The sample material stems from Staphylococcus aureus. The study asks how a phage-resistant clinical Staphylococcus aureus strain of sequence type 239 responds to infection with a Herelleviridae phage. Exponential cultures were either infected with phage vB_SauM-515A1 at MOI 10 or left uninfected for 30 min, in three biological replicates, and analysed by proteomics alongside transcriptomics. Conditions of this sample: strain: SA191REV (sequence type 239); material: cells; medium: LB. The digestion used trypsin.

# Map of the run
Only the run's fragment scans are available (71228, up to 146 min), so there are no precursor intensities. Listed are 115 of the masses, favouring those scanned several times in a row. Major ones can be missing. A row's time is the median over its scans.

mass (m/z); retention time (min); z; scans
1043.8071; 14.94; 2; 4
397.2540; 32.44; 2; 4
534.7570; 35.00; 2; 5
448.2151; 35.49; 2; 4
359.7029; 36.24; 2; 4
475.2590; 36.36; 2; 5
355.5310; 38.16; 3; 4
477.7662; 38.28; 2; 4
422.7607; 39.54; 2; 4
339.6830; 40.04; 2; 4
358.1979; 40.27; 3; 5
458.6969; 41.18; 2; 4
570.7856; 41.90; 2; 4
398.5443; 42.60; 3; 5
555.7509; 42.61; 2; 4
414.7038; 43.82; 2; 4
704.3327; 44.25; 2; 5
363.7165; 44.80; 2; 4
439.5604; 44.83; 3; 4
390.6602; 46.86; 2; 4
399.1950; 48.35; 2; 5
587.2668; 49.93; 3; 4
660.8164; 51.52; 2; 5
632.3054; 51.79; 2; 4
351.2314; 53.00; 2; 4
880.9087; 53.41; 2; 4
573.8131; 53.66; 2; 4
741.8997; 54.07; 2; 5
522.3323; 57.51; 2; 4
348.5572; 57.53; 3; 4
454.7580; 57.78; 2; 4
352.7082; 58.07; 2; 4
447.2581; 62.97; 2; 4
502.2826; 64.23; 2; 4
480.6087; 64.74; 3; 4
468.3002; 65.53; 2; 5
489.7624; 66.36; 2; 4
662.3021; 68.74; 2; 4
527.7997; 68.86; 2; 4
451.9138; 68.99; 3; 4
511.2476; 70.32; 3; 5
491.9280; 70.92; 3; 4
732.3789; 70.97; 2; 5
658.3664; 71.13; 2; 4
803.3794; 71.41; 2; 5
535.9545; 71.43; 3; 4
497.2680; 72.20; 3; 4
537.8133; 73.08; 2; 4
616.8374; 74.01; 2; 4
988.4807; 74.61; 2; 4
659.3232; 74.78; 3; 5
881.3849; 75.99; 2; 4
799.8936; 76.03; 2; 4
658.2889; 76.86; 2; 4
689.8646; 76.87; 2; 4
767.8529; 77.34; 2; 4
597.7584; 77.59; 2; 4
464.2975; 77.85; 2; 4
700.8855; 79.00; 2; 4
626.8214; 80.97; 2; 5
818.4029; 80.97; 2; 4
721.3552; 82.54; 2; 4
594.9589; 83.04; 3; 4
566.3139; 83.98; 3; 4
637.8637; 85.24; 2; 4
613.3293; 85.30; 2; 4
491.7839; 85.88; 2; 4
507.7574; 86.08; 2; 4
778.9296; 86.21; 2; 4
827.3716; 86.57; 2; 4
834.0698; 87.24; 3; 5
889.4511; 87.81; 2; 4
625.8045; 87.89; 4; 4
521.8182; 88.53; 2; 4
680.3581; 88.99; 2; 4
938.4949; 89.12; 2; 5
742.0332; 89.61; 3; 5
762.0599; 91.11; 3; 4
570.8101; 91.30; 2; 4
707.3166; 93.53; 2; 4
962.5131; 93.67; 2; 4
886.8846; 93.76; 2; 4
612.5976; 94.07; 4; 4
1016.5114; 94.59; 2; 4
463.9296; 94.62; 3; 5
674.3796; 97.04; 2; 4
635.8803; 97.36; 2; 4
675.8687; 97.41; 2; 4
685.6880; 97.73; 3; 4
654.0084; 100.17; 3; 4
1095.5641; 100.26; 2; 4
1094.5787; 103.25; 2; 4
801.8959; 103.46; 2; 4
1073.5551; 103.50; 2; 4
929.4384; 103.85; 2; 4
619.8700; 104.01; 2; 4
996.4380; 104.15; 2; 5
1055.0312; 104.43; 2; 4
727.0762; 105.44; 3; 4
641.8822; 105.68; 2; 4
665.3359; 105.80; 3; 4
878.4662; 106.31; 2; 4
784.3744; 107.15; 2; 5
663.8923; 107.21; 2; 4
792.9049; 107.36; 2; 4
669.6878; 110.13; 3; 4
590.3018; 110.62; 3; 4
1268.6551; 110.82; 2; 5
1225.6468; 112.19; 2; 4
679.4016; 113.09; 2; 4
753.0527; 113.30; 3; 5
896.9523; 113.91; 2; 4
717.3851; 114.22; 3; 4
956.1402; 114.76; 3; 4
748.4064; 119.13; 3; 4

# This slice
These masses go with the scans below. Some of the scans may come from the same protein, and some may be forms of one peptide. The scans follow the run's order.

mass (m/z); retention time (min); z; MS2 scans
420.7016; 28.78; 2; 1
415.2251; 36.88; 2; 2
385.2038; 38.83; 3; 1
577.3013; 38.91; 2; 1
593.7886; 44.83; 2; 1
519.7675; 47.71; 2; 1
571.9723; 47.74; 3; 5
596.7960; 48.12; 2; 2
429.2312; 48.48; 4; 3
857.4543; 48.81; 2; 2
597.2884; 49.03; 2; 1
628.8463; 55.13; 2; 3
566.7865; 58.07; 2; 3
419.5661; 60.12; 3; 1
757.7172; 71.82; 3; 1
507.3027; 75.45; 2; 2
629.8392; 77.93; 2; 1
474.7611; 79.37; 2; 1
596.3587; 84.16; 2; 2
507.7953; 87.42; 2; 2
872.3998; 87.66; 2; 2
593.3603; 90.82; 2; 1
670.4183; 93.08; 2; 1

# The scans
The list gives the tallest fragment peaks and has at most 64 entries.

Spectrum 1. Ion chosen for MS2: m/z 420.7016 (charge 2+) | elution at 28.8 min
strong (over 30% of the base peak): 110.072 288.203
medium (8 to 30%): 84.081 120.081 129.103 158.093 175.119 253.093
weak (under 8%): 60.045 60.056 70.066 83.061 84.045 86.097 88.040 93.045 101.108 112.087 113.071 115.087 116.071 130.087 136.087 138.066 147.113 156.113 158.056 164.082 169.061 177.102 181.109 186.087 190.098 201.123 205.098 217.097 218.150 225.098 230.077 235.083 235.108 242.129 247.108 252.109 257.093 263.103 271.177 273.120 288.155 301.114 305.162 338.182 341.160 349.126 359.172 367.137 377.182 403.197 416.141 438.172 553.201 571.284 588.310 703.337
Marked peaks:
y(1)	175.119
y(2)	288.203
y(5)	588.310
y(6)	703.337
b(2)	253.093
b(3)	367.137
b(4)	438.172
b(5)	553.201
y(1)-NH3	158.093
y(2)-NH3	271.177
y(5)-NH3	571.284
b(2)-H2O	235.083
b(3)-H2O	349.126
a(2)	225.098
internal-NA	186.087
internal-DN	230.077
internal-DNA	301.114
internal-DNAD	416.141
immonium L/I	86.097
immonium D	88.040
immonium H	110.072
immonium R-NH3	112.087
Suggested sequence: HDNADLR
Est. probability: 0.99
From: tRNA uridine 5-carboxymethylaminomethyl modification enzyme MnmG (mnmG, P64229)

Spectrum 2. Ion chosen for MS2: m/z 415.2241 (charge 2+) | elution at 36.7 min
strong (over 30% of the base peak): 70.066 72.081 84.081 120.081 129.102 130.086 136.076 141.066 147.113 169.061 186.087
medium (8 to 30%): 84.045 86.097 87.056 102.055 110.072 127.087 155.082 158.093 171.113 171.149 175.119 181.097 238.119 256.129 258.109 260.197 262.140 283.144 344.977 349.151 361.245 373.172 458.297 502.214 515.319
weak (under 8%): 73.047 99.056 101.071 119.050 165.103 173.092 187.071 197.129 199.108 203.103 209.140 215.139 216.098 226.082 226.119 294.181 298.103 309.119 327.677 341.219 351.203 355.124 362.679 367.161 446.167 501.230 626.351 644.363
Marked peaks:
y(1)	147.113
y(2)	260.197
y(3)	361.245
y(4)	458.297
y(5)	515.319
y(6)	644.363
b(2)	186.087
y(1)-H2O	129.102
y(1)-NH3	130.086
y(6)-H2O	626.351
b(2)-NH3	169.061
b(3)-NH3	298.103
b(4)-NH3	355.124
a(2)	158.093
internal-GPT-H2O	238.119
internal-GPT	256.129
immonium P	70.066
immonium E-H2O	84.045
immonium K-NH3	84.081
immonium L/I	86.097
immonium N	87.056
immonium E	102.055
Suggested sequence: ANEGPTLK
Est. probability: 0.99
From: Large ribosomal subunit protein uL22 (rplV, Q99S26)

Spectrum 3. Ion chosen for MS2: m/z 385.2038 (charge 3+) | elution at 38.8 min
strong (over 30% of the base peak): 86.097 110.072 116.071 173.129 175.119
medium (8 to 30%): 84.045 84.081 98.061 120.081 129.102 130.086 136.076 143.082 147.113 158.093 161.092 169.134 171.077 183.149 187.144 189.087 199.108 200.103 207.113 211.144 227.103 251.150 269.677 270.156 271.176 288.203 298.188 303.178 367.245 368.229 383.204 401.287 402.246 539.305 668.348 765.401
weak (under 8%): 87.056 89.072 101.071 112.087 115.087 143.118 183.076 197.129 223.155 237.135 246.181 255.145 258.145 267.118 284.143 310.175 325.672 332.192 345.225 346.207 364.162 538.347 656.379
Marked peaks:
y(1)	175.119
y(2)	303.178
y(3)	402.246
y(4)	539.305
y(4)++	270.156
y(5)	668.348
y(6)	765.401
y(6)++	383.204
b(2)	189.087
y(1)-NH3	158.093
y(5)-H2O++	325.672
b(2)-H2O	171.077
a(2)	161.092
internal-LP-CO	183.149
internal-PE-CO	199.108
internal-LP	211.144
internal-PE	227.103
internal-HV	237.135
internal-PEH	364.162
immonium E-H2O	84.045
immonium L/I	86.097
immonium Q	101.071
immonium H	110.072
immonium R-NH3	112.087
Suggested sequence: STSLPEHVQR
Est. probability: 0.99
From: tRNA uridine 5-carboxymethylaminomethyl modification enzyme MnmG (mnmG, P64229)

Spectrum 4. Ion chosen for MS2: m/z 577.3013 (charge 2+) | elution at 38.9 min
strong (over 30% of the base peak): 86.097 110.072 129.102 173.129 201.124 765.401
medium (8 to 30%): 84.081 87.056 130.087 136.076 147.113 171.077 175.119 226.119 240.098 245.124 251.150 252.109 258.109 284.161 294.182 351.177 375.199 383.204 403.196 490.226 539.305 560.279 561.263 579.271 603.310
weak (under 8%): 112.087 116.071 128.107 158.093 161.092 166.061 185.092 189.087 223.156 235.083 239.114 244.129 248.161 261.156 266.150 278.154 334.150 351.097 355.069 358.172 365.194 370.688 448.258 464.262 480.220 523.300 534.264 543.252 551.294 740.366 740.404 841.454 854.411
The same neutral mass as scan 3, at another charge and at about the same time. Shared peaks include that scan's b(2), y(1), y(4), y(6) and y(6)++.
Marked peaks:
y(1)	175.119
y(4)	539.305
y(6)	765.401
y(6)++	383.204
b(2)	189.087
y(1)-NH3	158.093
b(2)-H2O	171.077
b(3)-H2O	258.109
a(2)	161.092
internal-HVQ	365.194
immonium L/I	86.097
immonium H	110.072
immonium R-NH3	112.087
Suggested sequence: STSLPEHVQR
Est. probability: 0.60
Next best: none of these (prob. 0.40)
From: tRNA uridine 5-carboxymethylaminomethyl modification enzyme MnmG (mnmG, P64229), if the peptide is right

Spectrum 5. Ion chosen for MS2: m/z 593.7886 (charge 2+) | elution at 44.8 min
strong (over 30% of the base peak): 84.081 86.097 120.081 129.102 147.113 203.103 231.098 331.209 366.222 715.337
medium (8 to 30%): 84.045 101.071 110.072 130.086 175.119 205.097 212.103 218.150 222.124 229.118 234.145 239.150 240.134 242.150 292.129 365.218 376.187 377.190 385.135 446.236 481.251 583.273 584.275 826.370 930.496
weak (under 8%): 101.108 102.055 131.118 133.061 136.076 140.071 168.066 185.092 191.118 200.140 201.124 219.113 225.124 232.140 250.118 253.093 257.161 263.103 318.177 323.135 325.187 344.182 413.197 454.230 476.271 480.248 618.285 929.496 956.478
Marked peaks:
y(1)	175.119
y(2)	232.140
y(3)	331.209
y(4)	446.236
y(6)	618.285
y(7)	715.337
y(9)	956.478
b(2)	231.098
b(3)	344.182
y(8)-NH3	826.370
y(8)-H2O++	413.197
b(4)-H2O	454.230
a(2)	203.103
internal-PGDD	385.135
immonium E-H2O	84.045
immonium L/I	86.097
immonium Q	101.071
immonium E	102.055
Suggested sequence: TEIQPGDDVGR
Est. probability: 0.99
From: tRNA uridine 5-carboxymethylaminomethyl modification enzyme MnmG (mnmG, P64229)

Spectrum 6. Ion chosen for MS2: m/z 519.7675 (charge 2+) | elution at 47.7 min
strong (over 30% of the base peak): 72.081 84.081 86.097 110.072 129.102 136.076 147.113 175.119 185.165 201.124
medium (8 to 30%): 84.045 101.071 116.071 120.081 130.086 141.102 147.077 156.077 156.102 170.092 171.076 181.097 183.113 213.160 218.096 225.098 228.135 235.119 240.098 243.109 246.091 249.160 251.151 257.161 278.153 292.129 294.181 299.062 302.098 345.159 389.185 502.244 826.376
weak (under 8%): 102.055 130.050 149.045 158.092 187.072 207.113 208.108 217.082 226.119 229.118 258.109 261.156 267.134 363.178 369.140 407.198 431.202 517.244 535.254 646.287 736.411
Marked peaks:
y(1)	147.113
y(2)	278.153
y(3)	407.198
y(4)	535.254
y(6)	826.376
b(2)	213.160
y(1)-H2O	129.102
y(1)-NH3	130.086
y(3)-H2O	389.185
y(4)-H2O	517.244
y(5)-NH3	646.287
a(2)	185.165
immonium V	72.081
immonium E-H2O	84.045
immonium K-NH3	84.081
immonium L/I	86.097
immonium Q	101.071
immonium E	102.055
immonium Y	136.076
Suggested sequence: VLYQQEMK
Est. probability: 0.99
From: tRNA uridine 5-carboxymethylaminomethyl modification enzyme MnmG (mnmG, P64229)

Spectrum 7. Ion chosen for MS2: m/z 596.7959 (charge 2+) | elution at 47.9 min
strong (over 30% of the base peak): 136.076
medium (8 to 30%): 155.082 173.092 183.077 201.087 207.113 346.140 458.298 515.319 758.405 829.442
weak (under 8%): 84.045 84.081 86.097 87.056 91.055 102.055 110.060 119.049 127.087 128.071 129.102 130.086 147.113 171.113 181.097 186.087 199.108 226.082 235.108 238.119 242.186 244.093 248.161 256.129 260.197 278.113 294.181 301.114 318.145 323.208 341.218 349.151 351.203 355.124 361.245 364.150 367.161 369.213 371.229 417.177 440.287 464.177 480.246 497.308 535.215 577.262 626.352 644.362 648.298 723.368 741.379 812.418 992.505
Against scan 2, the neutral mass is about 363.14 Da heavier. Shared peaks include scan 2's y(1), y(2), y(3), y(4), y(5) and y(6).
Marked peaks:
y(1)	147.113
y(2)	260.197
y(3)	361.245
y(4)	458.298
y(5)	515.319
y(6)	644.362
y(7)	758.405
y(8)	829.442
y(9)	992.505
b(2)	201.087
b(3)	364.150
y(1)-H2O	129.102
y(1)-NH3	130.086
y(2)-H2O	242.186
y(4)-H2O	440.287
y(5)-H2O	497.308
y(6)-H2O	626.352
y(7)-NH3	741.379
y(8)-NH3	812.418
b(2)-H2O	183.077
b(3)-H2O	346.140
b(4)-H2O	417.177
a(1)	102.055
a(2)	173.092
internal-GP-CO	127.087
internal-GP	155.082
internal-PT-CO	171.113
internal-PT-H2O	181.097
internal-AN	186.087
internal-PT	199.108
internal-AY-CO	207.113
internal-NE-H2O	226.082
internal-AY	235.108
internal-GPT-H2O	238.119
internal-NE	244.093
internal-GPT	256.129
internal-NEG	301.114
internal-YAN	349.151
internal-GPTL	369.213
immonium E-H2O	84.045
immonium K-NH3	84.081
immonium L/I	86.097
immonium N	87.056
immonium Y	136.076
Suggested sequence: EAYANEGPTLK
Est. probability: 0.99
From: Large ribosomal subunit protein uL22 (rplV, Q99S26)

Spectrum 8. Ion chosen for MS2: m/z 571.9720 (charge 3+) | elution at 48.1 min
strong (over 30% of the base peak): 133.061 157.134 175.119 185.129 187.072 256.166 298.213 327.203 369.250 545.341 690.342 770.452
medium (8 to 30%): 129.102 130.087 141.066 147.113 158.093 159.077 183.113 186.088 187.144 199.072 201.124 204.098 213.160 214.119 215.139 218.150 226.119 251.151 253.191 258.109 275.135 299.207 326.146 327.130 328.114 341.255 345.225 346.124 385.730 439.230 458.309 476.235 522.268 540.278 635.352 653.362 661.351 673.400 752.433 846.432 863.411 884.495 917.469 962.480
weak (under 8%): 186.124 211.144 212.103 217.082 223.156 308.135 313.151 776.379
Marked peaks:
y(1)	147.113
y(2)	218.150
y(4)	476.235
y(6)	661.351
y(7)	776.379
y(8)	863.411
y(9)	962.480
b(3)	326.146
b(4)	439.230
b(5)	540.278
b(6)	653.362
b(7)	752.433
y(1)-H2O	129.102
y(1)-NH3	130.087
y(2)-NH3	201.124
b(3)-H2O	308.135
b(5)-H2O	522.268
b(6)-H2O	635.352
Suggested sequence: TSHITIVVSDGKEEAK
Est. probability: 0.99
From: Large ribosomal subunit protein uL22 (rplV, Q99S26)

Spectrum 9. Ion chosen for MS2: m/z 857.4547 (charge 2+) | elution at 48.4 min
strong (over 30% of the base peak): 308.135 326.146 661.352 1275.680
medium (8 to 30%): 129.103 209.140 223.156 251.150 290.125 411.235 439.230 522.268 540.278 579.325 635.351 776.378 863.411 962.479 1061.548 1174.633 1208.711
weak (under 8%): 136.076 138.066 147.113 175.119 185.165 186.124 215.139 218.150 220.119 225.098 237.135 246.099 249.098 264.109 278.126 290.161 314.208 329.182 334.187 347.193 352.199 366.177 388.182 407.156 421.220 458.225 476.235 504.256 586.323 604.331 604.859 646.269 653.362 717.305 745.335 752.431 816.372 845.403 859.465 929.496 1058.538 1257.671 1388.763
The same neutral mass as scan 8, in a different charge state and at about the same time. Shared peaks include that scan's b(7), y(1), y(2), y(4), y(6), y(7), y(8) and y(9).
Marked peaks:
y(1)	147.113
y(2)	218.150
y(3)	347.193
y(4)	476.235
y(5)	604.331
y(6)	661.352
y(7)	776.378
y(8)	863.411
y(9)	962.479
y(10)	1061.548
y(11)	1174.633
y(12)	1275.680
y(13)	1388.763
b(3)	326.146
b(4)	439.230
b(5)	540.278
b(6)	653.362
b(7)	752.431
y(1)-H2O	129.103
y(3)-H2O	329.182
y(4)-H2O	458.225
y(5)-H2O	586.323
y(8)-H2O	845.403
y(12)-H2O	1257.671
b(3)-H2O	308.135
b(4)-H2O	421.220
b(5)-H2O	522.268
b(6)-H2O	635.351
a(4)	411.235
internal-GK	186.124
internal-IT	215.139
internal-HI-CO	223.156
internal-SH	225.098
internal-HI	251.150
internal-TIV	314.208
internal-HIT-H2O	334.187
internal-HIT	352.199
internal-SDGK	388.182
Suggested sequence: TSHITIVVSDGKEEAK
Est. probability: 0.99
From: Large ribosomal subunit protein uL22 (rplV, Q99S26)

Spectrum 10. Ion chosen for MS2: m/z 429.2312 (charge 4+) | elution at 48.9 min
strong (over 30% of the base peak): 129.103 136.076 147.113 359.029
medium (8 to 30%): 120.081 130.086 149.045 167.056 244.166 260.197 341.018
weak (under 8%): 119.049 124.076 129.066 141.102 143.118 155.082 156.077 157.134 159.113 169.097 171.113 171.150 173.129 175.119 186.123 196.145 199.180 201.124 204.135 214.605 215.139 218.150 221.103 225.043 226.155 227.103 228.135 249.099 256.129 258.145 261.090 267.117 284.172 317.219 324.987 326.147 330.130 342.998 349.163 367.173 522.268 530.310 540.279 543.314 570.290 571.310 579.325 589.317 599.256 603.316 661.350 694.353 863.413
Same neutral mass as scan 9, at another charge and at about the same time. Recurring here: scan 9's b(3), b(5), y(1), y(2), y(6) and y(8).
Marked peaks:
y(1)	147.113
y(2)	218.150
y(6)	661.350
y(8)	863.413
b(3)	326.147
b(5)	540.279
y(1)-H2O	129.103
y(1)-NH3	130.086
y(2)-NH3	201.124
b(5)-H2O	522.268
Suggested sequence: TSHITIVVSDGKEEAK
Est. probability: 0.90
From: Large ribosomal subunit protein uL22 (rplV, Q99S26)

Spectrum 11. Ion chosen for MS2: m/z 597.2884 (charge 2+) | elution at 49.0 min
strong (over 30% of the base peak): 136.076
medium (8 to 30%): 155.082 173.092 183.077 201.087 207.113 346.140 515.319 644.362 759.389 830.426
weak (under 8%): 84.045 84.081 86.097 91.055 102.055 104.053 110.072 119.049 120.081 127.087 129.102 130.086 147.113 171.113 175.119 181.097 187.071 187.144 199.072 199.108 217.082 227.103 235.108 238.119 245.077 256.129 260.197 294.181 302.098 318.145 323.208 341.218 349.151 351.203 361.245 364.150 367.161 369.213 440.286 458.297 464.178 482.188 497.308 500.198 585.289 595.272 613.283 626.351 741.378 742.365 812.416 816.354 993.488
Against scan 7, this peptide measures about 0.99 Da heavier. The peaks in common include that scan's b(2), b(3), y(1), y(2), y(3), y(4), y(5) and y(6). Moved by the same mass: scan 7's y(7) to 759.389, y(8) to 830.426, y(9) to 993.488.
Marked peaks:
y(1)	147.113
y(2)	260.197
y(3)	361.245
y(4)	458.297
y(5)	515.319
y(6)	644.362
y(7)	759.389
y(8)	830.426
y(9)	993.488
b(2)	201.087
b(3)	364.150
y(1)-H2O	129.102
y(1)-NH3	130.086
y(4)-H2O	440.286
y(5)-H2O	497.308
y(6)-H2O	626.351
y(7)-H2O	741.378
y(7)-NH3	742.365
y(8)-H2O	812.416
b(2)-H2O	183.077
b(3)-H2O	346.140
a(1)	102.055
a(2)	173.092
internal-GP-CO	127.087
internal-GP	155.082
internal-PT-CO	171.113
internal-PT-H2O	181.097
internal-AN[+0.9840]	187.071
internal-PT	199.108
internal-AY-CO	207.113
internal-N[+0.9840]E-CO	217.082
internal-AY	235.108
internal-GPT-H2O	238.119
internal-N[+0.9840]E	245.077
internal-GPT	256.129
internal-N[+0.9840]EG	302.098
internal-GPTL	369.213
immonium E-H2O	84.045
immonium K-NH3	84.081
immonium L/I	86.097
immonium Y	136.076
Suggested sequence: EAYAN[+0.9840]EGPTLK
Est. probability: 0.99
From: Large ribosomal subunit protein uL22 (rplV, Q99S26)

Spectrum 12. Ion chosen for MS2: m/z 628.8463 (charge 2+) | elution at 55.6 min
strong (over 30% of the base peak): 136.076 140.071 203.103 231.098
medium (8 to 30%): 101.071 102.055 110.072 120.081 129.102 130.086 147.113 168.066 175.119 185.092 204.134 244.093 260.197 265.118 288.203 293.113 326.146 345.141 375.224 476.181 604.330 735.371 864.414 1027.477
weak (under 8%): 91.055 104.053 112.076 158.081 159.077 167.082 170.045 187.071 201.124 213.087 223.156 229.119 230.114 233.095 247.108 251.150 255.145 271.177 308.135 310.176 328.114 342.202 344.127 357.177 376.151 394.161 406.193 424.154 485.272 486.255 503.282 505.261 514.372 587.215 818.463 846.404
Compared with scan 8, this peptide measures about 457.22 Da lighter. The peaks in common include scan 8's b(3) and y(1). Shifted by that mass: that scan's y(6) to 204.134 (y(2) here), y(8) to 406.193 (y(4) here), y(9) to 505.261 (y(5) here).
Marked peaks:
y(1)	147.113
y(2)	204.134
y(4)	406.193
y(5)	505.261
y(6)	604.330
y(8)	818.463
b(3)	326.146
y(1)-H2O	129.102
y(1)-NH3	130.086
b(3)-H2O	308.135
immonium H	110.072
Suggested sequence: TSHITIVVSDGK
Est. probability: 0.90
From: Large ribosomal subunit protein uL22 (rplV, Q99S26)
Another precursor seems to contribute: TEYEMTQDLK [z=2] - b(2) 231.098, y(2) 260.197, y(3) 375.224, b(3) 394.161, y(4) 503.282, y(6) 735.371, y(7) 864.414, y(8) 1027.477

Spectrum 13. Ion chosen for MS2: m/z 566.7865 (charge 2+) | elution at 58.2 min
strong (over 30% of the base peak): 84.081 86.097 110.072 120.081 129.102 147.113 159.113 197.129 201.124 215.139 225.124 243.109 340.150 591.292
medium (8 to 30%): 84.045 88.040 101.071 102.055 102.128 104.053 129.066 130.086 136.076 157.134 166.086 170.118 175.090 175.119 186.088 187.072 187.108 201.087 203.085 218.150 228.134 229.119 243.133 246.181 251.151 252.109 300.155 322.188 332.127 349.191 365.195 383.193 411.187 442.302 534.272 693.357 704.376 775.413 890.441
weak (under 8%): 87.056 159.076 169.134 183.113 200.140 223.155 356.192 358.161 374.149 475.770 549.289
Marked peaks:
y(1)	147.113
y(2)	218.150
y(3)	349.191
y(5)	534.272
y(6)	591.292
y(7)	704.376
y(8)	775.413
y(9)	890.441
b(2)	243.133
b(3)	358.161
y(1)-H2O	129.102
y(1)-NH3	130.086
y(2)-H2O	200.140
y(2)-NH3	201.124
b(2)-H2O	225.124
b(3)-H2O	340.150
b(4)-H2O	411.187
a(1)	102.055
a(2)	215.139
internal-DA-CO	159.076
internal-MA-CO	175.090
internal-GQ	186.088
internal-DA	187.072
internal-MA	203.085
internal-LGG	228.134
internal-ID	229.119
internal-GGQ	243.109
internal-IDA	300.155
internal-LGGQ	356.192
internal-GGQM	374.149
immonium E-H2O	84.045
immonium K-NH3	84.081
immonium L/I	86.097
immonium D	88.040
immonium Q	101.071
immonium M	104.053
Suggested sequence: EIDALGGQMAK
Est. probability: 0.99
From: tRNA uridine 5-carboxymethylaminomethyl modification enzyme MnmG (mnmG, P64229)

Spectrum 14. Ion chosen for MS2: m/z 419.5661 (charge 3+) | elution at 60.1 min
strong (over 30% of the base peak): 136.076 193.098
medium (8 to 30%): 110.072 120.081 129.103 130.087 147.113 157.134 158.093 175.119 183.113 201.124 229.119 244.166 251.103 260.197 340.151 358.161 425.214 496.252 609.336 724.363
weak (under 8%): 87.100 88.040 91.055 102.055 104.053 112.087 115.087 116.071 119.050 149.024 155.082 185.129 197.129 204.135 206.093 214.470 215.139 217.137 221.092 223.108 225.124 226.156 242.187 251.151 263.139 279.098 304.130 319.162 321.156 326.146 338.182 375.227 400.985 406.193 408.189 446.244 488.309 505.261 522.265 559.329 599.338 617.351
Same neutral mass as scan 12, at another charge, but 5 min later. The peaks in common include scan 12's b(3), y(1), y(2), y(4) and y(5).
Marked peaks:
y(1)	147.113
y(2)	204.135
y(3)	319.162
y(4)	406.193
y(5)	505.261
b(3)	326.146
y(1)-H2O	129.103
y(1)-NH3	130.087
b(5)-H2O	522.265
immonium D	88.040
immonium H	110.072
Suggested sequence: TSHITIVVSDGK
Est. probability: 0.90
From: Large ribosomal subunit protein uL22 (rplV, Q99S26)
Another precursor seems to contribute: LDLASYR [z=2] - y(1) 175.119, b(2) 229.119, y(2) 338.182, y(3) 425.214, y(4) 496.252, y(5) 609.336, y(6) 724.363

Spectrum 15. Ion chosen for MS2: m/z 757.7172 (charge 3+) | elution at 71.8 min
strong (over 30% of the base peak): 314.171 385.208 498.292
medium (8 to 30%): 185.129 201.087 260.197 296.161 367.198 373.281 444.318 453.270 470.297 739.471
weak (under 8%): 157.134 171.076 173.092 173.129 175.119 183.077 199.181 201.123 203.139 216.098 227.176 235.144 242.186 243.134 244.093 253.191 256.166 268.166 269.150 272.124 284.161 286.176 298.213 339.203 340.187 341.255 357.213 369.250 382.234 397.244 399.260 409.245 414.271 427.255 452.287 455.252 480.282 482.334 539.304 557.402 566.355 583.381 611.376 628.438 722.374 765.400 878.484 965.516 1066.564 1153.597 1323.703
Relative to scan 3, the neutral mass is about 1117.54 Da heavier. Shared peaks include that scan's y(1), y(4) and y(6).
Marked peaks:
y(1)	175.119
y(4)	539.304
y(6)	765.400
y(7)	878.484
y(8)	965.516
y(9)	1066.564
y(10)	1153.597
y(12)	1323.703
b(2)	216.098
Suggested sequence: NTNEVYVQGLSTSLPEHVQR
Est. probability: 0.90
From: tRNA uridine 5-carboxymethylaminomethyl modification enzyme MnmG (mnmG, P64229)

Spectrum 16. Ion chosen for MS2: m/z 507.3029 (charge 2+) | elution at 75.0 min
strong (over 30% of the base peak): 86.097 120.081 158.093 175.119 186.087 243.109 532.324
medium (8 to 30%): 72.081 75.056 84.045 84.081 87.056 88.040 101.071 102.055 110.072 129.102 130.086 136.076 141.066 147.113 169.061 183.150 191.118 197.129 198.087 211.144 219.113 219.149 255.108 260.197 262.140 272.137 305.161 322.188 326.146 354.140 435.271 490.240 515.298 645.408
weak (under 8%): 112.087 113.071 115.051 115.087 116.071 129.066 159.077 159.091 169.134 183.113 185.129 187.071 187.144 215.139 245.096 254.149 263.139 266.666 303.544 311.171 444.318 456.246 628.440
Marked peaks:
y(1)	147.113
y(2)	260.197
y(4)	444.318
y(6)	628.440
b(2)	186.087
y(1)-H2O	129.102
y(1)-NH3	130.086
b(2)-NH3	169.061
a(1)	87.056
a(2)	158.093
immonium E-H2O	84.045
immonium K-NH3	84.081
immonium L/I	86.097
immonium E	102.055
Suggested sequence: NAAEAIAILK
Est. probability: 0.99
From: Large ribosomal subunit protein uL22 (rplV, Q99S26)

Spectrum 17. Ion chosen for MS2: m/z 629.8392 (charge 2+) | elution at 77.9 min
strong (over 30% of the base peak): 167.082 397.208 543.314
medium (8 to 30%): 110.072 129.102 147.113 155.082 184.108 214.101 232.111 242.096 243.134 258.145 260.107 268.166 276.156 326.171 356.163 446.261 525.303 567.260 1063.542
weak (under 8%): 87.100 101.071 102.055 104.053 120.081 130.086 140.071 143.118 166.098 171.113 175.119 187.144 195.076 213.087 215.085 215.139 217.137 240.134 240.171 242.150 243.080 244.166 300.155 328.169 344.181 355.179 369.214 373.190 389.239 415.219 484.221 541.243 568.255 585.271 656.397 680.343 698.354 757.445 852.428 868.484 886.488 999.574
Marked peaks:
y(1)	147.113
y(2)	276.156
y(3)	389.239
y(4)	446.261
y(5)	543.314
y(6)	656.397
y(7)	757.445
y(8)	886.488
y(9)	999.574
b(2)	260.107
b(3)	373.190
y(1)-H2O	129.102
y(1)-NH3	130.086
y(2)-H2O	258.145
y(5)-H2O	525.303
y(8)-H2O	868.484
b(2)-H2O	242.096
b(2)-NH3	243.080
b(3)-H2O	355.179
b(3)-NH3	356.163
b(4)-H2O	484.221
b(5)-H2O	585.271
b(6)-H2O	698.354
b(8)-H2O	852.428
a(1)	101.071
a(2)	232.111
internal-GL-CO	143.118
internal-PG	155.082
internal-GL	171.113
internal-TI-CO	187.144
internal-TI	215.139
internal-LE	243.134
internal-IPG	268.166
internal-GLE	300.155
internal-LET-H2O	326.171
internal-LET	344.181
internal-TIPG	369.214
internal-PGLE	397.208
immonium E	102.055
immonium M	104.053
Suggested sequence: QMLETIPGLEK
Est. probability: 0.99
From: tRNA uridine 5-carboxymethylaminomethyl modification enzyme MnmG (mnmG, P64229)

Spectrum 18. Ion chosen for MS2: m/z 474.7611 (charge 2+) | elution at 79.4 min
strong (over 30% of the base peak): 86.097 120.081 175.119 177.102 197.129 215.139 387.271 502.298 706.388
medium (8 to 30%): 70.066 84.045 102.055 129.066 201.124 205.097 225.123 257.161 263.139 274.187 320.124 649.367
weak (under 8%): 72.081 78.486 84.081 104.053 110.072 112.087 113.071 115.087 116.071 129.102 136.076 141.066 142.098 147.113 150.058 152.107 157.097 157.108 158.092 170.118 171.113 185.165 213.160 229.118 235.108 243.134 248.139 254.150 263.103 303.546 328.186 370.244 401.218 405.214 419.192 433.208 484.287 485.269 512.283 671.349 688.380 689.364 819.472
Marked peaks:
y(1)	175.119
y(2)	274.187
y(3)	387.271
y(4)	502.298
y(5)	649.367
y(6)	706.388
y(7)	819.472
b(2)	243.134
y(1)-H2O	157.108
y(1)-NH3	158.092
y(2)-NH3	257.161
y(3)-NH3	370.244
y(4)-H2O	484.287
y(4)-NH3	485.269
y(6)-H2O	688.380
y(6)-NH3	689.364
b(2)-H2O	225.123
a(1)	102.055
a(2)	215.139
internal-LG	171.113
internal-GF-CO	177.102
internal-IV-CO	185.165
internal-DI-CO	201.124
internal-GF	205.097
internal-IV	213.160
internal-DI	229.118
internal-FD-CO	235.108
internal-FD	263.103
internal-GFD	320.124
internal-DIV	328.186
internal-LGFD	433.208
immonium V	72.081
immonium E-H2O	84.045
immonium L/I	86.097
immonium R-NH3	112.087
immonium F	120.081
Suggested sequence: ELGFDIVR
Est. probability: 0.99
From: tRNA uridine 5-carboxymethylaminomethyl modification enzyme MnmG (mnmG, P64229)

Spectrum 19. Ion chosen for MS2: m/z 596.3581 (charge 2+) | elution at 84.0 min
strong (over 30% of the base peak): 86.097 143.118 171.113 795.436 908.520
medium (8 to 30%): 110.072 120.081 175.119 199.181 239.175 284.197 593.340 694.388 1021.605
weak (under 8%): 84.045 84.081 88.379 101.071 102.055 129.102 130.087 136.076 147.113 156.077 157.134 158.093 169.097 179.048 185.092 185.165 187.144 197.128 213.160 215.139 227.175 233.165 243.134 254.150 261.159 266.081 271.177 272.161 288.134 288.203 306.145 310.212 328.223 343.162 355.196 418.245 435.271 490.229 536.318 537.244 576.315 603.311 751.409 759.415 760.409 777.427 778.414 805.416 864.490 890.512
Marked peaks:
y(1)	175.119
y(2)	288.203
y(3)	435.271
y(4)	536.318
y(5)	593.340
y(6)	694.388
y(7)	795.436
y(8)	908.520
y(9)	1021.605
b(2)	171.113
b(3)	284.197
y(1)-NH3	158.093
y(2)-NH3	271.177
y(3)-NH3	418.245
y(5)-NH3	576.315
y(7)-H2O	777.427
y(7)-NH3	778.414
y(8)-H2O	890.512
a(2)	143.118
internal-VI-CO	185.165
internal-IT-CO	187.144
internal-IT-H2O	197.128
internal-II-CO	199.181
internal-VI	213.160
internal-IT	215.139
internal-II	227.175
internal-FL-CO	233.165
internal-FL	261.159
internal-GTF-H2O	288.134
internal-GTF	306.145
internal-IIT-H2O	310.212
internal-IIT	328.223
immonium L/I	86.097
immonium F	120.081
Suggested sequence: AVIITTGTFLR
Est. probability: 0.99
From: tRNA uridine 5-carboxymethylaminomethyl modification enzyme MnmG (mnmG, P64229)

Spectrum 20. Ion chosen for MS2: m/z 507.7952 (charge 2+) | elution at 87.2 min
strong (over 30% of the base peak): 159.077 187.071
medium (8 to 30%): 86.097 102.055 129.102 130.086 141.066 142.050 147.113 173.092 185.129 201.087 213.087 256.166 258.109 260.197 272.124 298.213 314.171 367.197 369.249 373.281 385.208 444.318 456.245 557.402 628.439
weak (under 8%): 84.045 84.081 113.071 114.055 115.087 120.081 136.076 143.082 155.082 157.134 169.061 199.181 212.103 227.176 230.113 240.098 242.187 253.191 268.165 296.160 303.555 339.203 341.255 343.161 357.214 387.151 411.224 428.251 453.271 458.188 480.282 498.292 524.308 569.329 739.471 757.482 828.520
Compared with scan 16, this peptide measures about 0.98 Da heavier. Recurring here: that scan's y(1), y(2), y(4) and y(6). Shifted by that mass: scan 16's b(2) to 187.071.
Marked peaks:
y(1)	147.113
y(2)	260.197
y(3)	373.281
y(4)	444.318
y(5)	557.402
y(6)	628.439
y(7)	757.482
y(8)	828.520
b(2)	187.071
b(3)	258.109
b(4)	387.151
b(5)	458.188
y(1)-H2O	129.102
y(1)-NH3	130.086
y(2)-H2O	242.187
y(7)-H2O	739.471
b(2)-H2O	169.061
b(3)-H2O	240.098
a(2)	159.077
a(3)	230.113
internal-AA-CO	115.087
internal-AA	143.082
internal-AI-CO	157.134
internal-AE-CO	173.092
internal-AI	185.129
internal-IL-CO	199.181
internal-AE	201.087
internal-IL	227.176
internal-AIA	256.166
internal-AAE	272.124
internal-EAI-H2O	296.160
internal-IAI	298.213
internal-EAI	314.171
internal-AAEA	343.161
internal-AIAI	369.249
internal-AEAI	385.208
immonium E-H2O	84.045
immonium K-NH3	84.081
immonium L/I	86.097
immonium E	102.055
Suggested sequence: N[+0.9840]AAEAIAILK
Est. probability: 0.98
From: Large ribosomal subunit protein uL22 (rplV, Q99S26)

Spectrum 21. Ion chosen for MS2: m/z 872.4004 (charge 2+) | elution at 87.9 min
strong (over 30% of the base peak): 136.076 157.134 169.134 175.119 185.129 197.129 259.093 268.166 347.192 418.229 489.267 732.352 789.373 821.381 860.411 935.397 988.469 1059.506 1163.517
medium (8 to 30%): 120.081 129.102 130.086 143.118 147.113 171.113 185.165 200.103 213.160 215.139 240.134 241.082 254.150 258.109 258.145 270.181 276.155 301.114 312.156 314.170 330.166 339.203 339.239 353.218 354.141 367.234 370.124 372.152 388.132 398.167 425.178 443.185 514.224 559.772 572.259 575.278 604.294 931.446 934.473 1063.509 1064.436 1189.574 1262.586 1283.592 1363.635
Marked peaks:
y(1)	175.119
y(7)	821.381
y(8)	934.473
y(9)	1063.509
y(11)	1283.592
b(2)	215.139
b(3)	330.166
b(2)-H2O	197.129
b(3)-H2O	312.156
immonium Y	136.076
Suggested sequence: LTDMGYELGMISEER
Est. probability: 0.99
From: tRNA uridine 5-carboxymethylaminomethyl modification enzyme MnmG (mnmG, P64229)
Another precursor seems to contribute: AIEEEFGVTAAAPVAVAGAAGGADAAAEK [z=3] - y(1) 147.113, b(2) 185.129, y(2) 276.155, b(3) 314.170, y(3) 347.192, y(4) 418.229, y(5) 489.267, b(5) 572.259, y(6) 604.294, y(8) 732.352, y(9) 789.373, y(10) 860.411, y(11) 931.446, y(12) 988.469, y(13) 1059.506, b(12) 1189.574

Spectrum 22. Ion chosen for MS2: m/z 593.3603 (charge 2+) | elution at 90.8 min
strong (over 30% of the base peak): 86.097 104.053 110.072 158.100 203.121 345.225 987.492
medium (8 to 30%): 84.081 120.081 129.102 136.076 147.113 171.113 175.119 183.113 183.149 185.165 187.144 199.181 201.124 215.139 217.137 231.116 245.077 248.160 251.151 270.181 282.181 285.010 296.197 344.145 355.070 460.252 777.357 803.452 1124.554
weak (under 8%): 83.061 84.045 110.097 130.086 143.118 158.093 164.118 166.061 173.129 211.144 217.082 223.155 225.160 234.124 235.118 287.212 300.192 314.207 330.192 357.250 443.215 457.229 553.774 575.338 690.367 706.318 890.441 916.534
Marked peaks:
y(1)	147.113
y(2)	248.160
y(5)	575.338
y(6)	690.367
y(7)	803.452
y(8)	916.534
b(2)	171.113
b(3)	270.181
y(1)-H2O	129.102
y(1)-NH3	130.086
a(2)	143.118
immonium K-NH3	84.081
immonium L/I	86.097
Suggested sequence: IGVLIDDLVTK
Est. probability: 0.95
From: tRNA uridine 5-carboxymethylaminomethyl modification enzyme MnmG (mnmG, P64229)

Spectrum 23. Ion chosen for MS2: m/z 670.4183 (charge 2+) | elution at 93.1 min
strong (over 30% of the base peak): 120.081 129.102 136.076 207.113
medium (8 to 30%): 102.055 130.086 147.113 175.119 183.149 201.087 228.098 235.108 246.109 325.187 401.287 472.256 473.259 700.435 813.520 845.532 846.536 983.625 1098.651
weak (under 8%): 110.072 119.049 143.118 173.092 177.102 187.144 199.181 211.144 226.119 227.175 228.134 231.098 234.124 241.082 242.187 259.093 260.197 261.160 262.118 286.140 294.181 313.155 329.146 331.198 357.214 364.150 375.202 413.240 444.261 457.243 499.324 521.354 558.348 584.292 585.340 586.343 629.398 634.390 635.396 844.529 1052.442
Marked peaks:
y(1)	175.119
y(3)	401.287
y(5)	629.398
y(6)	700.435
y(7)	813.520
y(9)	983.625
y(10)	1098.651
b(2)	242.187
b(3)	357.214
Suggested sequence: LKDGILAIDLLR
Est. probability: 0.90
From: tRNA uridine 5-carboxymethylaminomethyl modification enzyme MnmG (mnmG, P64229)

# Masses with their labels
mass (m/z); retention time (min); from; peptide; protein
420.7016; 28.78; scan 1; HDNADLR; mnmG
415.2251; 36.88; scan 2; ANEGPTLK; rplV
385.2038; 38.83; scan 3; STSLPEHVQR; mnmG
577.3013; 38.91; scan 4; STSLPEHVQR (uncertain); mnmG, if the peptide is right
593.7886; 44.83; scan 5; TEIQPGDDVGR; mnmG
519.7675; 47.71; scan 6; VLYQQEMK; mnmG
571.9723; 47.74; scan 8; TSHITIVVSDGKEEAK; rplV
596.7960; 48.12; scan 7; EAYANEGPTLK; rplV
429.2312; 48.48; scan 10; TSHITIVVSDGKEEAK; rplV
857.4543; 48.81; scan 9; TSHITIVVSDGKEEAK; rplV
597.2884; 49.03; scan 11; EAYAN[+0.9840]EGPTLK; rplV
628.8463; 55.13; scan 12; TSHITIVVSDGK; rplV
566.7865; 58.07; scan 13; EIDALGGQMAK; mnmG
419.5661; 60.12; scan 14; TSHITIVVSDGK; rplV
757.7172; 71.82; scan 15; NTNEVYVQGLSTSLPEHVQR; mnmG
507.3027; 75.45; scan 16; NAAEAIAILK; rplV
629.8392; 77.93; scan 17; QMLETIPGLEK; mnmG
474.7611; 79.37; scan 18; ELGFDIVR; mnmG
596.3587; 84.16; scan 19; AVIITTGTFLR; mnmG
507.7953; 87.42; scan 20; N[+0.9840]AAEAIAILK; rplV
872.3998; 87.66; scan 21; LTDMGYELGMISEER; mnmG
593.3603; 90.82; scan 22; IGVLIDDLVTK; mnmG
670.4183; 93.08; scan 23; LKDGILAIDLLR; mnmG

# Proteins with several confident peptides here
- Scans 1, 3, 5, 6, 13, 15, 17, 18, 19, 21, 22 and 23: 12 peptides of tRNA uridine 5-carboxymethylaminomethyl modification enzyme MnmG (mnmG, P64229). These scans cover residues 60-70, 100-107, 148-158, 187-194, 213-223, 300-330, 407-417, 438-459 and 500-511 of its 625 residues. Scan 4 may belong here too.
- Scans 2, 7, 8, 9, 10, 11, 12, 14, 16 and 20: 5 peptides of Large ribosomal subunit protein uL22 (rplV, Q99S26). These scans cover residues 28-37, 73-83 and 100-115 of its 117 residues.